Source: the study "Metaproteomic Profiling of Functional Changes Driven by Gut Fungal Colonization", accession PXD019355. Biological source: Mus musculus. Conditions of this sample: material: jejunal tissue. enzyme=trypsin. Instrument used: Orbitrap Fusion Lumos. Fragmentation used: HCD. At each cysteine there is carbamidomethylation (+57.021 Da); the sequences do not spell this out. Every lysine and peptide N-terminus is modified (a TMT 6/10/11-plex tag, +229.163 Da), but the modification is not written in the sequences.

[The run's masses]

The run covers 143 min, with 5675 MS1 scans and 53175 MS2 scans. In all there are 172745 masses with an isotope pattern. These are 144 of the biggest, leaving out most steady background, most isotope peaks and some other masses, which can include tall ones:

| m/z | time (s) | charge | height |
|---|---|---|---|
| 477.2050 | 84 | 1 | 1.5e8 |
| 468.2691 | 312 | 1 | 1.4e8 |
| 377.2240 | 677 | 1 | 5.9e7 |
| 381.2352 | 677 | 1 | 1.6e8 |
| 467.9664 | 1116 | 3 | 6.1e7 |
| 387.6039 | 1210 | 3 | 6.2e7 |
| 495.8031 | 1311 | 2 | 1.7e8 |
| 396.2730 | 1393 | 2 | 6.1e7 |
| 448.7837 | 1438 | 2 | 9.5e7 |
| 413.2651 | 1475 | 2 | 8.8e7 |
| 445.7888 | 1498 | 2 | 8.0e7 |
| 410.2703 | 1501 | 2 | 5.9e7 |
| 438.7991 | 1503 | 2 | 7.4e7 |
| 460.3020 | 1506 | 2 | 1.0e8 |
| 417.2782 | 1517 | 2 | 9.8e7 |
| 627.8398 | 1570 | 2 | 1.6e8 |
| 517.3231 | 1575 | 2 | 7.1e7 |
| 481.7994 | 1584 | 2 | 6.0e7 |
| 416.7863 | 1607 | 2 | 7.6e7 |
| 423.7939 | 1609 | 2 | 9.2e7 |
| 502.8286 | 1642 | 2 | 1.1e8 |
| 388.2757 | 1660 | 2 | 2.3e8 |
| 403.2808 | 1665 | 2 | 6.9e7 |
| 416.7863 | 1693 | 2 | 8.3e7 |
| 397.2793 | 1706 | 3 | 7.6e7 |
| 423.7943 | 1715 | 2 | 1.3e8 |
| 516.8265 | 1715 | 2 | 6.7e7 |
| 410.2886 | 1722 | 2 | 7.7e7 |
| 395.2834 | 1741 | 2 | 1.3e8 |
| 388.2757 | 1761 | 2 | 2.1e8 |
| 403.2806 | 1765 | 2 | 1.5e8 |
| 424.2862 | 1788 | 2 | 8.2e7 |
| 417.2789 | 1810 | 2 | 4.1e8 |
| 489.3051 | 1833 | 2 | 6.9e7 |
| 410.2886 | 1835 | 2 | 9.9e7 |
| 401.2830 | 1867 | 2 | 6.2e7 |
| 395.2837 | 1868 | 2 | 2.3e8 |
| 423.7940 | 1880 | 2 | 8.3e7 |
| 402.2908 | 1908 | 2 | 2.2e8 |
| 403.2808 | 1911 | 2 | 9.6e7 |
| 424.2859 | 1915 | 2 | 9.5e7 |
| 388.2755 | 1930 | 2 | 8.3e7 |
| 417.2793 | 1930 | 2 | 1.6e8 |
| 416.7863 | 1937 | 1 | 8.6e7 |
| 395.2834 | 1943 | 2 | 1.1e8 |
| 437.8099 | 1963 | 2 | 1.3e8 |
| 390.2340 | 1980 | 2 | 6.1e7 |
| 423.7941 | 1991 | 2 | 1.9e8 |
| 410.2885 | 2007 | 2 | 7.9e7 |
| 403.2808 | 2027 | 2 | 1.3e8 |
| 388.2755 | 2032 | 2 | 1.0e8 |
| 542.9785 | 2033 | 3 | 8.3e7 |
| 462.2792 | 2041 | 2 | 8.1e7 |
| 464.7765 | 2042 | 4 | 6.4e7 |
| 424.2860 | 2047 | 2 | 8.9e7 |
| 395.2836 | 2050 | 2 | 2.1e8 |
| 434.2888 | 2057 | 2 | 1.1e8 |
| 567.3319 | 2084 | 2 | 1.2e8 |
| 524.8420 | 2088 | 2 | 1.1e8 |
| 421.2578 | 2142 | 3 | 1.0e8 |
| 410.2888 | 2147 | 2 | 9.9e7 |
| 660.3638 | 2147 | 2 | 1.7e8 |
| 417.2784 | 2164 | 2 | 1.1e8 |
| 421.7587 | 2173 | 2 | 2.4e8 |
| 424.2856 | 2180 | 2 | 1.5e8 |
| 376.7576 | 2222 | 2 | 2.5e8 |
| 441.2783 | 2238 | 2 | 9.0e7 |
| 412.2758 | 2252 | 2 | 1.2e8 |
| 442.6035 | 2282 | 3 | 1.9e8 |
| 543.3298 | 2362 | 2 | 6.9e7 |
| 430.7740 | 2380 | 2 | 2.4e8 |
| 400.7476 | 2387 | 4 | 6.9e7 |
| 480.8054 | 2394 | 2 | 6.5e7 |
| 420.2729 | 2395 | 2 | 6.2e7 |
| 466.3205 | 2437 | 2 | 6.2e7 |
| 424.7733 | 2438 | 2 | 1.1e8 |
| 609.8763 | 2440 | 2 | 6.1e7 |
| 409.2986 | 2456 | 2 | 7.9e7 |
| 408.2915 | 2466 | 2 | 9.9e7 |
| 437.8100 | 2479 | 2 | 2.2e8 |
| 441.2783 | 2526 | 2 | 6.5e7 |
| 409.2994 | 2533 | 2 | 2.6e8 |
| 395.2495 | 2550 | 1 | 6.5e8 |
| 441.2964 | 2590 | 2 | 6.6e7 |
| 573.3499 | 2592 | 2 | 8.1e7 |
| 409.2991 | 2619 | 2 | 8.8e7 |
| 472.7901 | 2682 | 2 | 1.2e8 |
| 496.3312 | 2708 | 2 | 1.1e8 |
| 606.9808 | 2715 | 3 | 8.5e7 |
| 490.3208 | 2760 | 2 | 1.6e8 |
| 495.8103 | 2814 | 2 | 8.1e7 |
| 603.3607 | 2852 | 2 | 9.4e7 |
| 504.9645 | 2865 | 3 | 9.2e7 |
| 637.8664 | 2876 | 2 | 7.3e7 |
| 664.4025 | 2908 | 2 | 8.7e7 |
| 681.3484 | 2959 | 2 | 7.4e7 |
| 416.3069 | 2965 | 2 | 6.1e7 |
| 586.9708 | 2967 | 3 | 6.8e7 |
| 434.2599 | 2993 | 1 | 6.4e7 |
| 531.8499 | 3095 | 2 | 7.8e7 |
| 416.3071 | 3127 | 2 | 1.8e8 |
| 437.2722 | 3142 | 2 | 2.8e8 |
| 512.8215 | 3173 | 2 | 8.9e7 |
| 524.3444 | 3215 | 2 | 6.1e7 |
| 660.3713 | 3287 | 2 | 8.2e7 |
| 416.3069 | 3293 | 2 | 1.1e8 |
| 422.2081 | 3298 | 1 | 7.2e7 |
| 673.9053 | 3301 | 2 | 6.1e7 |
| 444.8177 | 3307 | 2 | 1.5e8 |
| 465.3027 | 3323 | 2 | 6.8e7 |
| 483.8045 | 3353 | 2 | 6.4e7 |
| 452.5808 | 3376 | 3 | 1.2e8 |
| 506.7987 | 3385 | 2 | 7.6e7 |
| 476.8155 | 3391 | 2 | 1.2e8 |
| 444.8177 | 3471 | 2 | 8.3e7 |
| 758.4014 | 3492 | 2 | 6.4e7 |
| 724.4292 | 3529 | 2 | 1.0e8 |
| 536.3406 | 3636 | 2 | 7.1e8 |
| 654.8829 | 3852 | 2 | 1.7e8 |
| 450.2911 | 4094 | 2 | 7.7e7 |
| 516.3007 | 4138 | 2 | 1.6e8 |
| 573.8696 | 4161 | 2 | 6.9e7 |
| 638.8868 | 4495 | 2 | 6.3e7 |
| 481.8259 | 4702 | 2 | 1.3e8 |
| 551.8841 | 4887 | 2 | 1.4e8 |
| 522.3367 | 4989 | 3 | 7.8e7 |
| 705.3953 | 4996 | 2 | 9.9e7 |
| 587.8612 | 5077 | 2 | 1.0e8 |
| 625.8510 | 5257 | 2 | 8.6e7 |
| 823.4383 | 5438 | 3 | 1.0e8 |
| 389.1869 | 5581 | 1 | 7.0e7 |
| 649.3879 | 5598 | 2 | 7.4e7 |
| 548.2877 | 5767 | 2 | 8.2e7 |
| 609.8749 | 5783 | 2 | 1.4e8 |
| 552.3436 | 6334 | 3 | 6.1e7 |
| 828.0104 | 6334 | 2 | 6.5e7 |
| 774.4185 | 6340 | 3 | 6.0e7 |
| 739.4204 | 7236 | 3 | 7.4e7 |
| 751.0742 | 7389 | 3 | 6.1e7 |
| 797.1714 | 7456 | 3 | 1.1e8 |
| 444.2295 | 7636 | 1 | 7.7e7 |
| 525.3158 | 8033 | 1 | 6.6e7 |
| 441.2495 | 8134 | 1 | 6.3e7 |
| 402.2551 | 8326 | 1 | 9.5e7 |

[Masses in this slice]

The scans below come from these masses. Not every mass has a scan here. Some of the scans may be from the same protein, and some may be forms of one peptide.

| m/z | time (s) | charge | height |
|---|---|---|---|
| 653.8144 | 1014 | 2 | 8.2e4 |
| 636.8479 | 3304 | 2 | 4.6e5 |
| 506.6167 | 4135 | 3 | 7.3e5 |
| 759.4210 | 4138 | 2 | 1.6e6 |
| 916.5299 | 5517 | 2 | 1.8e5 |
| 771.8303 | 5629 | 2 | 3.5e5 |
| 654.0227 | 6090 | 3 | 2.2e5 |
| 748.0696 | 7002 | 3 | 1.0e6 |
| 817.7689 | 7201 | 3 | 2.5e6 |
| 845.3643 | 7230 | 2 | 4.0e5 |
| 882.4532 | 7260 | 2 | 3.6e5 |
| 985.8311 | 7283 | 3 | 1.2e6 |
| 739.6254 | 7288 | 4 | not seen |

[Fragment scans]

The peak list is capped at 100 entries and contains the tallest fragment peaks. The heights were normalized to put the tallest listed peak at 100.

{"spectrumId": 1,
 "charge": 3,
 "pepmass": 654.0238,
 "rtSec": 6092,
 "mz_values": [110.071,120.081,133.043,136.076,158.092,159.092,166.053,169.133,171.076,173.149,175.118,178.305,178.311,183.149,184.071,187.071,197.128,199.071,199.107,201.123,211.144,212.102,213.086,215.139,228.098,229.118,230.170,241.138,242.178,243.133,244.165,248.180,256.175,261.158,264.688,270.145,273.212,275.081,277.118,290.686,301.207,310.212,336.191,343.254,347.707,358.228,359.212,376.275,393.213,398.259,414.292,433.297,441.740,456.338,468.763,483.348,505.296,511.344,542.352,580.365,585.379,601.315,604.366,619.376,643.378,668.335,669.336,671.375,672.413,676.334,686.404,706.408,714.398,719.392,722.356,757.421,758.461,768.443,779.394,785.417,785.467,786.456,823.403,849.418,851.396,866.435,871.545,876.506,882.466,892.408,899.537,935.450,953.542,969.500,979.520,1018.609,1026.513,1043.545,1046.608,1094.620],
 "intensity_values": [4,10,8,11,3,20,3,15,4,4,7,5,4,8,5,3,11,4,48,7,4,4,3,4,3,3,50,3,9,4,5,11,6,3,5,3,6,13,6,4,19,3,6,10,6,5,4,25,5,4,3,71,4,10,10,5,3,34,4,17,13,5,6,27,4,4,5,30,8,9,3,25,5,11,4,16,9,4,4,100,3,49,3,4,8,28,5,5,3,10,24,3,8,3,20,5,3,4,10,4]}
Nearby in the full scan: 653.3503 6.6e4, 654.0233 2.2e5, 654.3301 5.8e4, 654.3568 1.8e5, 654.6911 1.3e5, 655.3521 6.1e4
Assignments:
y1: 376.28
y2: 433.30
y3: 619.38
y4: 706.41
y5: 866.44
y6: 979.52
b1: 301.21
b2: 398.26
b3: 511.34
b4: 671.38
b5: 785.42
b6: 882.47
b8: 1094.62
y5-NH3: 849.42
a1: 273.21
a3: 483.35
a4: 643.38
a5: 757.42
internal PVL: 310.21
imm C(cam): 133.04
imm W: 159.09
whole tag: 230.17
Proposed sequence: APICNPVLCSWGK (confidence 99%)

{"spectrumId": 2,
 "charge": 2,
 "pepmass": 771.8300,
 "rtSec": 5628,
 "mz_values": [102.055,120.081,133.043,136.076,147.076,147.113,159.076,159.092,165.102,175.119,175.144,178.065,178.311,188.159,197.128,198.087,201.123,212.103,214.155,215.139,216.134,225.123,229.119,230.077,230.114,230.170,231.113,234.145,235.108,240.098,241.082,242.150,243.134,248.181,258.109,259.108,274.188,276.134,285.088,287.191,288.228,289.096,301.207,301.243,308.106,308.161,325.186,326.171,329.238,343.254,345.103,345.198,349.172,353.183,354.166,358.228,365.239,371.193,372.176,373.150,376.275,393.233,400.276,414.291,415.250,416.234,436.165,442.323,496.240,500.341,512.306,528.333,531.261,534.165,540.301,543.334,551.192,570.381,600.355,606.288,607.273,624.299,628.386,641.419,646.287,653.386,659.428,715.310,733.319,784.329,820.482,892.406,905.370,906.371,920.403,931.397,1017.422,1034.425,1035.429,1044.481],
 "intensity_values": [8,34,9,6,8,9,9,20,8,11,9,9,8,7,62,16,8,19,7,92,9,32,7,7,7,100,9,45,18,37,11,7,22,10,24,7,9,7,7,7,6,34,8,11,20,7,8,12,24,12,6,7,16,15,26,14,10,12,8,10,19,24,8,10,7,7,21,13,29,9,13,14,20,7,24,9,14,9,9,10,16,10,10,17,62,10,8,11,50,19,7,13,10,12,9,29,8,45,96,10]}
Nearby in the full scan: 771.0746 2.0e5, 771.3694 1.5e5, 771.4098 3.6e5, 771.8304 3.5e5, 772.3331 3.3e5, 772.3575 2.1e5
Assignments:
y2: 147.08
b1: 287.19
b2: 416.23
b3: 531.26
b4: 646.29
b5: 733.32
b7: 1034.43
b5-H2O: 715.31
imm E: 102.06
imm F: 120.08
imm W: 159.09
whole tag: 230.17
Proposed sequence: GEDDSWDFGTGAG (confidence 99%)

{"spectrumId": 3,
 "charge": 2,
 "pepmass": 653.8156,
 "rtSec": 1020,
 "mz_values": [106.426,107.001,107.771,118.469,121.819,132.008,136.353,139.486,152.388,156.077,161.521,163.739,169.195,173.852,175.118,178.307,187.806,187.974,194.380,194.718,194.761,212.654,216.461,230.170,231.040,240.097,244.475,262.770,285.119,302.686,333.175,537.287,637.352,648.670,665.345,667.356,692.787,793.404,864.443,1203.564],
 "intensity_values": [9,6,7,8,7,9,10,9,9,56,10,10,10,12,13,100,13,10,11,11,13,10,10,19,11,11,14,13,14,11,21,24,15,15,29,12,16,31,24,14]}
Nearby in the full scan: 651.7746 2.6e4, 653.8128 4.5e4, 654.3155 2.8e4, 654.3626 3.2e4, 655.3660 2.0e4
Assignments:
y1: 156.08
y2: 285.12
b3: 537.29
b4: 665.35
b5: 793.40
b6: 864.44
a4: 637.35
whole tag: 230.17
Proposed sequence: SGYQQAASEH (confidence 99%)

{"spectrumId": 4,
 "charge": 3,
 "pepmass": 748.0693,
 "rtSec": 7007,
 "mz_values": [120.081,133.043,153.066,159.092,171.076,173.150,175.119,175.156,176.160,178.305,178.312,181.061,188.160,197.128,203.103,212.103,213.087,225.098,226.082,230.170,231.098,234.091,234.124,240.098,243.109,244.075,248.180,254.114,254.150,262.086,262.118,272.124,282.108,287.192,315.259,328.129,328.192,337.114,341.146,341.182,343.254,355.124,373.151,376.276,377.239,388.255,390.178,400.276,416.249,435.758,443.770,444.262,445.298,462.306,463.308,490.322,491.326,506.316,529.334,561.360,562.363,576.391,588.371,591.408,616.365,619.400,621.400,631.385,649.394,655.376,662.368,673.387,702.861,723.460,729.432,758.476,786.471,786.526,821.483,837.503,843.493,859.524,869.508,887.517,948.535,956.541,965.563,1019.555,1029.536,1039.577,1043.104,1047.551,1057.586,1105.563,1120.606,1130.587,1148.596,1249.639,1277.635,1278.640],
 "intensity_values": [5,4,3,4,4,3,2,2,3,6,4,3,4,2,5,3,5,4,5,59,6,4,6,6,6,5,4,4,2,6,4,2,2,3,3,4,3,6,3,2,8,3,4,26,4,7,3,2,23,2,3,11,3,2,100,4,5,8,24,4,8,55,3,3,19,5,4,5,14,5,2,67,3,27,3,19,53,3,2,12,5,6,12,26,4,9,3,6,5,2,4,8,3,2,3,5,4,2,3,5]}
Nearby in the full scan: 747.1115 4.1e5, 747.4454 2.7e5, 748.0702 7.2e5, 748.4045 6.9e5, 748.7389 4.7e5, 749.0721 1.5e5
Assignments:
y1: 376.28
y2: 463.31
y3: 576.39
y4: 723.46
y5: 837.50
y6: 965.56
b1: 416.25
b2: 529.33
b3: 616.37
b4: 673.39
b5: 786.47
b6: 887.52
b7: 1047.55
b8: 1148.60
b9: 1277.64
y2-H2O: 445.30
y6-NH3: 948.54
b4-H2O: 655.38
b6-H2O: 869.51
b7-H2O: 1029.54
b8-H2O: 1130.59
a1: 388.26
a3: 588.37
a5: 758.48
a6: 859.52
a7: 1019.56
a8: 1120.61
a9: 1249.64
internal TE-CO: 203.10
internal TE-H2O: 213.09
internal TE: 231.10
internal TC-CO: 234.09
internal NF-CO: 234.12
internal QN: 243.11
internal TC-H2O: 244.08
internal TC: 262.09
internal NF: 262.12
internal QNF: 390.18
imm F: 120.08
imm C(cam): 133.04
imm W: 159.09
whole tag: 230.17
b9+i: 1278.64
Proposed sequence: WLSGLTCTEQNFISK (confidence 99%)

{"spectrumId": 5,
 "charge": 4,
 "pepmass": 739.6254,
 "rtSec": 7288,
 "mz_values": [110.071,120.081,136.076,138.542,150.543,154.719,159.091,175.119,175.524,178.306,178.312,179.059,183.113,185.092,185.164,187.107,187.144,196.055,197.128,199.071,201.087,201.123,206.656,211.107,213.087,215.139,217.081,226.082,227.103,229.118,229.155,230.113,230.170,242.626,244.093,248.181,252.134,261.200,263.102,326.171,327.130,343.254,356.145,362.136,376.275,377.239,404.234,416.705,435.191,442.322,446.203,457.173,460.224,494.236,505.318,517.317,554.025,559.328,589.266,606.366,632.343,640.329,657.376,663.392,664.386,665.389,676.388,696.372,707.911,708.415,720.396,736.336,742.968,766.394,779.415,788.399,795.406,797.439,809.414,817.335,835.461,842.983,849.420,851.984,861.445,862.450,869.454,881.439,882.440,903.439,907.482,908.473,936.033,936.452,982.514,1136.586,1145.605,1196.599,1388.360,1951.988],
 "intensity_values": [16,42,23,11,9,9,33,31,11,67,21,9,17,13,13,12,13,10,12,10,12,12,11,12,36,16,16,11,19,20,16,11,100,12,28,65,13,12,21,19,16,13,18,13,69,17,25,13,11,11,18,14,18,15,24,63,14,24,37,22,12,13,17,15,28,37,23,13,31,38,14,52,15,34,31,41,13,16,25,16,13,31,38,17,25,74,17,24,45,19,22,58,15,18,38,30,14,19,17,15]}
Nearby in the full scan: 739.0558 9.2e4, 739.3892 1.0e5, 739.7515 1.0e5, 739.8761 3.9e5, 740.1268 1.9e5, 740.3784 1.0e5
Assignments:
y1: 376.28
y2: 505.32
y3: 606.37
y4: 766.39
y6: 908.47
b2: 460.22
b3: 589.27
b4: 736.34
b5: 849.42
b6: 936.45
y12-H2O²⁺: 795.41
imm F: 120.08
whole tag: 230.17
Proposed sequence: DDEFLSNGQLLPDNFIAACTEK (confidence 90%)

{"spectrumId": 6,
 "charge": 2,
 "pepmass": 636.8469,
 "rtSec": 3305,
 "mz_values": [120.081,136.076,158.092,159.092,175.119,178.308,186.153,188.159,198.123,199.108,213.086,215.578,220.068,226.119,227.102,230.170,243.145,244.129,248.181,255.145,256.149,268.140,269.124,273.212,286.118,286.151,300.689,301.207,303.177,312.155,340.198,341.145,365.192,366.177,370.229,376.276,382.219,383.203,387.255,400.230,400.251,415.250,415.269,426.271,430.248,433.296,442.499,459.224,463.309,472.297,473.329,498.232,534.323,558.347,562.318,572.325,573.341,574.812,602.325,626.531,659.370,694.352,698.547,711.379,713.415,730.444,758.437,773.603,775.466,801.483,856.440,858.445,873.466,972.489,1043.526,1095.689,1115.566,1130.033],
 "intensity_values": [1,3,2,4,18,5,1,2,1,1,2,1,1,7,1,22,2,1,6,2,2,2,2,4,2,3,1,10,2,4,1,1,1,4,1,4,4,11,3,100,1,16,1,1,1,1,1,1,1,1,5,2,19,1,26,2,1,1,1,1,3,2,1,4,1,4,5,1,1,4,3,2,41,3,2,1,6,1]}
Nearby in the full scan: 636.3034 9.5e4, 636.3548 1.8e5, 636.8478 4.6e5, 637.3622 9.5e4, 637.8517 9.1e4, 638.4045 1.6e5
Assignments:
y1: 175.12
y2: 303.18
y3: 400.23
y6: 711.38
y7: 858.45
y8: 972.49
b1: 301.21
b2: 415.25
b3: 562.32
b4: 659.37
b5: 758.44
b6: 873.47
y1-NH3: 158.09
y2-NH3: 286.15
y3-H2O: 382.22
y3-NH3: 383.20
y4-NH3: 498.23
y6-NH3: 694.35
b6-NH3: 856.44
a1: 273.21
a2: 387.26
a3: 534.32
a5: 730.44
internal PQ-CO: 198.12
internal DP: 213.09
internal PQ: 226.12
internal PVD: 312.16
internal DPQ: 341.15
internal FPVD: 459.22
imm F: 120.08
whole tag: 230.17
Proposed sequence: ANFPVDPQR (confidence 99%)

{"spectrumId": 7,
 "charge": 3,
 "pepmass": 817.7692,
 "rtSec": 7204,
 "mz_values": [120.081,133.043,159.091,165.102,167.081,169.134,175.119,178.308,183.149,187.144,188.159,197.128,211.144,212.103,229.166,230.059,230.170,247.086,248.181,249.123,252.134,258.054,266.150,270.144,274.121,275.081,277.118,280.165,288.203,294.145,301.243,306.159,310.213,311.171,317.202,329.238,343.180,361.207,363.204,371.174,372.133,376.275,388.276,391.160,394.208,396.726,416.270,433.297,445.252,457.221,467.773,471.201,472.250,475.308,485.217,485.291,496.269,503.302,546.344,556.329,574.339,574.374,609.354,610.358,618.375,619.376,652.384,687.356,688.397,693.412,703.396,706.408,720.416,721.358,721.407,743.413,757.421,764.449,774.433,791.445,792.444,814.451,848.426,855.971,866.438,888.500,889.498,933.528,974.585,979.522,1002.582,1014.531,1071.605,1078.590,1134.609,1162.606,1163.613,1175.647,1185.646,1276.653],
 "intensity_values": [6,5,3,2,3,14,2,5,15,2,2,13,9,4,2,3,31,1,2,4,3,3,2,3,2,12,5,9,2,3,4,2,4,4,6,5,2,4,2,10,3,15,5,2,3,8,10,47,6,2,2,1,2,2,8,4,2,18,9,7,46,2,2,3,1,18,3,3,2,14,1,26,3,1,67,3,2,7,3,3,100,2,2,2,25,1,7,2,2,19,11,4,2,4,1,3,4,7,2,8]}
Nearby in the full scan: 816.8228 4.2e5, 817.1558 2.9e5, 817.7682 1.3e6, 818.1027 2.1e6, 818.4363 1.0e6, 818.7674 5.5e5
Relative to scan 1, the neutral mass is about 491.24 Da heavier. Recurring here: that scan's y1, y2, y3, y4, y5 and y6. Moved by the same mass: that scan's b1 to 792.44 (b6 here), b2 to 889.50 (b7 here), b3 to 1002.58 (b8 here), b4 to 1162.61 (b9 here), b5 to 1276.65 (b10 here).
Assignments:
y1: 376.28
y2: 433.30
y3: 619.38
y4: 706.41
y5: 866.44
y6: 979.52
y7: 1078.59
y8: 1175.65
b1: 317.20
b2: 416.27
b3: 503.30
b4: 574.34
b5: 721.41
b6: 792.44
b7: 889.50
b8: 1002.58
b9: 1162.61
b10: 1276.65
y4-H2O: 688.40
y5-H2O: 848.43
b3-H2O: 485.29
b4-H2O: 556.33
b5-H2O: 703.40
b6-H2O: 774.43
a2: 388.28
a3: 475.31
a4: 546.34
a5: 693.41
a6: 764.45
a8: 974.59
a9: 1134.61
internal PV-CO: 169.13
internal PI-CO: 183.15
internal PV: 197.13
internal PI: 211.14
internal NP: 212.10
internal CN-CO: 247.09
internal IC: 274.12
internal CN: 275.08
internal PVL: 310.21
internal NPV: 311.17
internal PIC: 371.17
internal CNP: 372.13
internal CNPV: 471.20
internal PICN: 485.22
imm F: 120.08
imm C(cam): 133.04
imm W: 159.09
whole tag: 230.17
b9+i: 1163.61
Proposed sequence: SVSAFAPICNPVLCSWGK (confidence 99%)

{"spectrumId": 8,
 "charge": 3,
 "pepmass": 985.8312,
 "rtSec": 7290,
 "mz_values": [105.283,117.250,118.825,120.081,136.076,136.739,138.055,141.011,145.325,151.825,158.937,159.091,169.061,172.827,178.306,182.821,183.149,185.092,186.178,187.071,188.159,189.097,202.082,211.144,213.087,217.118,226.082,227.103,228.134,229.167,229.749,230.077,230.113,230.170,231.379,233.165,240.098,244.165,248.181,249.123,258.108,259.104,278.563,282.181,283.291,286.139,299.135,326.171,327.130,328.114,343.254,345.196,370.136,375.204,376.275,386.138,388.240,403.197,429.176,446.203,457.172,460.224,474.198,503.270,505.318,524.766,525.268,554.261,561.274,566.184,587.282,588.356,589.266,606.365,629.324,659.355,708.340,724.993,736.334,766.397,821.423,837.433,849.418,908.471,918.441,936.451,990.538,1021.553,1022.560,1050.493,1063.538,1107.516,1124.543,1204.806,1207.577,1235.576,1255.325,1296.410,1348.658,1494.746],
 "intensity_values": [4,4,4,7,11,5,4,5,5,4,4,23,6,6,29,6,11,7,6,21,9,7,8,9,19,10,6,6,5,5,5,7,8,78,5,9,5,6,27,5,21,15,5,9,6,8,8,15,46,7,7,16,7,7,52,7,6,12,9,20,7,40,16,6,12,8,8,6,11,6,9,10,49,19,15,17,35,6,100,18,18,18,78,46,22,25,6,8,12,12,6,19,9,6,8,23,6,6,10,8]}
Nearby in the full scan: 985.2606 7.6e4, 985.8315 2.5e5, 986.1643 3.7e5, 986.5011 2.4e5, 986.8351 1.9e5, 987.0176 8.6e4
The same neutral mass as scan 5, at another charge and at about the same time. The peaks in common include that scan's b4, b5, b6, y1, y2, y3, y4 and y6.
Assignments:
y1: 376.28
y2: 505.32
y3: 606.37
y4: 766.40
y5: 837.43
y6: 908.47
y7: 1021.55
y11: 1494.75
b1: 345.20
b2: 460.22
b3: 589.27
b4: 736.33
b5: 849.42
b6: 936.45
b7: 1050.49
b8: 1107.52
b9: 1235.58
b10: 1348.66
y3-H2O: 588.36
b6-H2O: 918.44
a3: 561.27
a4: 708.34
a5: 821.42
a9: 1207.58
internal LP-CO: 183.15
internal PD-CO: 185.09
internal SN: 202.08
internal LP: 211.14
internal PD: 213.09
internal DN: 230.08
internal SNG: 259.10
internal LPD: 326.17
internal PDN: 327.13
internal NFI: 375.20
internal PDNF: 474.20
internal PDNFI: 587.28
imm F: 120.08
whole tag: 230.17
Proposed sequence: DDEFLSNGQLLPDNFIAACTEK (confidence 99%)

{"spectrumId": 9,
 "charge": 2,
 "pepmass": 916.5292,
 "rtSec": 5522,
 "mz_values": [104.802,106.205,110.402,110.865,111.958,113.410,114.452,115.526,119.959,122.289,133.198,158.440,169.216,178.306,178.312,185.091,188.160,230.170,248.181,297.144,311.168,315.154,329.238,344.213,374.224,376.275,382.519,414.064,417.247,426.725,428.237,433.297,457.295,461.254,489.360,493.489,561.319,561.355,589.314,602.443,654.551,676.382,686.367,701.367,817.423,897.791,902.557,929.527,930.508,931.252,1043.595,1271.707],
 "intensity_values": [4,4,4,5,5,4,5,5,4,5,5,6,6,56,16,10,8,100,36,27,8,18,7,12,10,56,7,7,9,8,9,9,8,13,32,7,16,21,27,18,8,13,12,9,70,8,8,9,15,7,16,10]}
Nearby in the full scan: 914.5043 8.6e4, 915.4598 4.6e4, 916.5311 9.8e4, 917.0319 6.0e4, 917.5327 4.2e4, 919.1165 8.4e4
Assignments:
y1: 376.28
y2: 433.30
y3: 561.36
y4: 676.38
y6: 902.56
b2: 374.22
b3: 461.25
b4: 589.31
b6: 817.42
b7: 930.51
b8: 1043.60
b10: 1271.71
a4: 561.32
whole tag: 230.17
Proposed sequence: SGSQIDILIDQGK (confidence 99%)

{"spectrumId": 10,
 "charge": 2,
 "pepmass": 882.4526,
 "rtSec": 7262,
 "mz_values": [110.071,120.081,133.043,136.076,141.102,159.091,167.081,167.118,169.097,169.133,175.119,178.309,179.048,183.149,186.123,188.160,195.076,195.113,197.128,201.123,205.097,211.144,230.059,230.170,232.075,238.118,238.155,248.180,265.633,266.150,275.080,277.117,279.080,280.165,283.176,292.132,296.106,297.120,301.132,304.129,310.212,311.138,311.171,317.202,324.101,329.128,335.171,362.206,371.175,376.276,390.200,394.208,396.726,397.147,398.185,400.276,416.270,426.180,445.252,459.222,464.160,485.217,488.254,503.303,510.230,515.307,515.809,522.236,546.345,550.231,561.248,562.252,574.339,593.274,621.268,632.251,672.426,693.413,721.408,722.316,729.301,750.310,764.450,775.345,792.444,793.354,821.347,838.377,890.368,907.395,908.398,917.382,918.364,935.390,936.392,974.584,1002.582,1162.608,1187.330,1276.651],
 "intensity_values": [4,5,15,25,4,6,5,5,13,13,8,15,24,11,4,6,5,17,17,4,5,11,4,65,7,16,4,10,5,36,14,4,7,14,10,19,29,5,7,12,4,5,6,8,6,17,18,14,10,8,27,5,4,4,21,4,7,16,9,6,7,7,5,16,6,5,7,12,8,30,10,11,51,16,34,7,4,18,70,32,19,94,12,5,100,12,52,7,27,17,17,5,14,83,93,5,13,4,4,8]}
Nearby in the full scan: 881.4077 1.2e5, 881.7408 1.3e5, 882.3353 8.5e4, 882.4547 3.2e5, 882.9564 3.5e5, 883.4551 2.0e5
Relative to scan 7, this peptide measures about 687.40 Da lighter. Recurring here: scan 7's b2, b3, b4, b5, b6, b8, b9 and b10. Shifted by that mass: that scan's y5 to 179.05 (y1 here), y6 to 292.13 (y2 here), y8 to 488.25 (y4 here).
Assignments:
y1: 179.05
y2: 292.13
y4: 488.25
b1: 317.20
b2: 416.27
b3: 503.30
b4: 574.34
b5: 721.41
b6: 792.44
b8: 1002.58
b9: 1162.61
b10: 1276.65
a4: 546.35
a5: 693.41
a6: 764.45
a8: 974.58
internal PVL: 310.21
internal NPV: 311.17
internal PIC: 371.18
internal PICN: 485.22
imm F: 120.08
imm C(cam): 133.04
whole tag: 230.17
Proposed sequence: SVSAFAPICNPVLC (confidence 99%)

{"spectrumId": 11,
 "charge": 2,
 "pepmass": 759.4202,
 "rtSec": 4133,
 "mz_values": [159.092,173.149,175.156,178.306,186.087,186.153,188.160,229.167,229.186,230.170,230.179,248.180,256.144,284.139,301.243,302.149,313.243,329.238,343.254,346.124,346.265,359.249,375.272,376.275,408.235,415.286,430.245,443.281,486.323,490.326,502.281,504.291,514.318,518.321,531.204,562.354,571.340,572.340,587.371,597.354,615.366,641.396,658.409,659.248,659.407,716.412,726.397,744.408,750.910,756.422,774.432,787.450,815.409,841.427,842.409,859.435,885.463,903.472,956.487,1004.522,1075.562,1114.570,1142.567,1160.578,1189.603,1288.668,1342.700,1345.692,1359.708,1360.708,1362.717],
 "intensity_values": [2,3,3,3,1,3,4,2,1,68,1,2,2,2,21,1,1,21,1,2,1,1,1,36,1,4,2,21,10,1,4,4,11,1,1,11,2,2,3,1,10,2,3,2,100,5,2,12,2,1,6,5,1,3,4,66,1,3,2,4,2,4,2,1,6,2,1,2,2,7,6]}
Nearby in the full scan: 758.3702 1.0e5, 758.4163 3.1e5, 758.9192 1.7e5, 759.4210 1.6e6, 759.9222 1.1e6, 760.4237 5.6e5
Assignments:
y1: 376.28
y2: 562.35
y3: 659.41
y4: 774.43
y5: 903.47
y6: 1004.52
y7: 1075.56
y8: 1189.60
b1: 329.24
b2: 443.28
b3: 514.32
b4: 615.37
b5: 744.41
b6: 859.44
b7: 956.49
b8: 1142.57
y1-NH3: 359.25
y3-H2O: 641.40
y4-H2O: 756.42
y5-H2O: 885.46
b4-H2O: 597.35
b5-H2O: 726.40
b6-H2O: 841.43
b6-NH3: 842.41
a1: 301.24
a2: 415.29
a3: 486.32
a4: 587.37
a5: 716.41
a8: 1114.57
precursor-NH3²⁺: 750.91
internal NA: 186.09
internal PW-CO: 256.14
internal PW: 284.14
internal TED: 346.12
imm W: 159.09
whole tag: 230.17
Proposed sequence: VNATEDPWK (confidence 99%)

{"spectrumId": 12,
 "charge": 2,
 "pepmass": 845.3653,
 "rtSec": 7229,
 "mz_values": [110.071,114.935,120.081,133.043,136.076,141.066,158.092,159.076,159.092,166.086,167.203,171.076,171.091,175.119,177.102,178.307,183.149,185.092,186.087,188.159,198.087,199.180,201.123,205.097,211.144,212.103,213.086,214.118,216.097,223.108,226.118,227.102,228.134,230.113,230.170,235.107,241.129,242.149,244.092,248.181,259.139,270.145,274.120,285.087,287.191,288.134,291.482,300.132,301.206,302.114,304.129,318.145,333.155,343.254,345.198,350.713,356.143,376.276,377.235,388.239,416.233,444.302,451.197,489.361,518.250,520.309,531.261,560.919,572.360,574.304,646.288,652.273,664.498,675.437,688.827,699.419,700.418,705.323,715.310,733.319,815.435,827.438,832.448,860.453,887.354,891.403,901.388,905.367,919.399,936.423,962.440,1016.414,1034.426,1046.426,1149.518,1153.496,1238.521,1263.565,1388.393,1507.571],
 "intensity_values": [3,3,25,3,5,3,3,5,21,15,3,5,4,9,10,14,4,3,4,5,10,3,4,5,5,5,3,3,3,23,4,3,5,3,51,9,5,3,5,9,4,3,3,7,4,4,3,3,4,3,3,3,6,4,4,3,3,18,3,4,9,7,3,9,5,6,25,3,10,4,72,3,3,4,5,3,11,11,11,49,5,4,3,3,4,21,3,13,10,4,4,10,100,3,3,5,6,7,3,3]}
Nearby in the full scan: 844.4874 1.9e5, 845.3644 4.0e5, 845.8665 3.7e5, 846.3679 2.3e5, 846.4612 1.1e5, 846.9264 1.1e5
Compared with scan 2, this peptide measures about 147.07 Da heavier. Shared peaks include that scan's b1, b2, b3, b4, b5 and b7.
Assignments:
y1: 166.09
y2: 223.11
b1: 287.19
b2: 416.23
b3: 531.26
b4: 646.29
b5: 733.32
b6: 919.40
b7: 1034.43
b9: 1238.52
y2-H2O: 205.10
y4-H2O: 333.16
b5-H2O: 715.31
b6-H2O: 901.39
b7-H2O: 1016.41
a2: 388.24
a5: 705.32
a6: 891.40
internal GT-H2O: 141.07
internal GT: 159.08
internal GAG: 186.09
internal GTG-H2O: 198.09
internal TGA-H2O: 212.10
internal GTG: 216.10
internal TGA: 230.11
internal SW: 274.12
internal WD: 302.11
imm F: 120.08
imm W: 159.09
whole tag: 230.17
Proposed sequence: GEDDSWDFGTGAGF (confidence 99%)

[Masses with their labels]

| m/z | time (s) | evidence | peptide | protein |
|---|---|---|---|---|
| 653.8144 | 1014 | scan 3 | SGYQQAASEH | Esd |
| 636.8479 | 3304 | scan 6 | ANFPVDPQR | Esd |
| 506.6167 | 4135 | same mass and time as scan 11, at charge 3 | VNATEDPWK | Esd |
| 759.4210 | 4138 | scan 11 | VNATEDPWK | Esd |
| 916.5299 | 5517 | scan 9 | SGSQIDILIDQGK | Esd |
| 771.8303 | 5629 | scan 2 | GEDDSWDFGTGAG | Esd |
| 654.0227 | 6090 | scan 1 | APICNPVLCSWGK | Esd |
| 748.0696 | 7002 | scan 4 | WLSGLTCTEQNFISK | Esd |
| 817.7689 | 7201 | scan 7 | SVSAFAPICNPVLCSWGK | Esd |
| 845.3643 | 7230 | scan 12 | GEDDSWDFGTGAGF | Esd |
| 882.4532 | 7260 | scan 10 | SVSAFAPICNPVLC | Esd |
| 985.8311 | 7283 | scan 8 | DDEFLSNGQLLPDNFIAACTEK | Esd |
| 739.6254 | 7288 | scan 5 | DDEFLSNGQLLPDNFIAACTEK | Esd |

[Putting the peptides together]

- Scans 1, 2, 3, 4, 5, 6, 7, 8, 9, 10, 11 and 12: 11 peptides of S-formylglutathione hydrolase (Esd, Q9R0P3). These scans cover residues 50-74, 92-105, 107-115, 134-142, 168-185 and 212-246 of its 282 residues.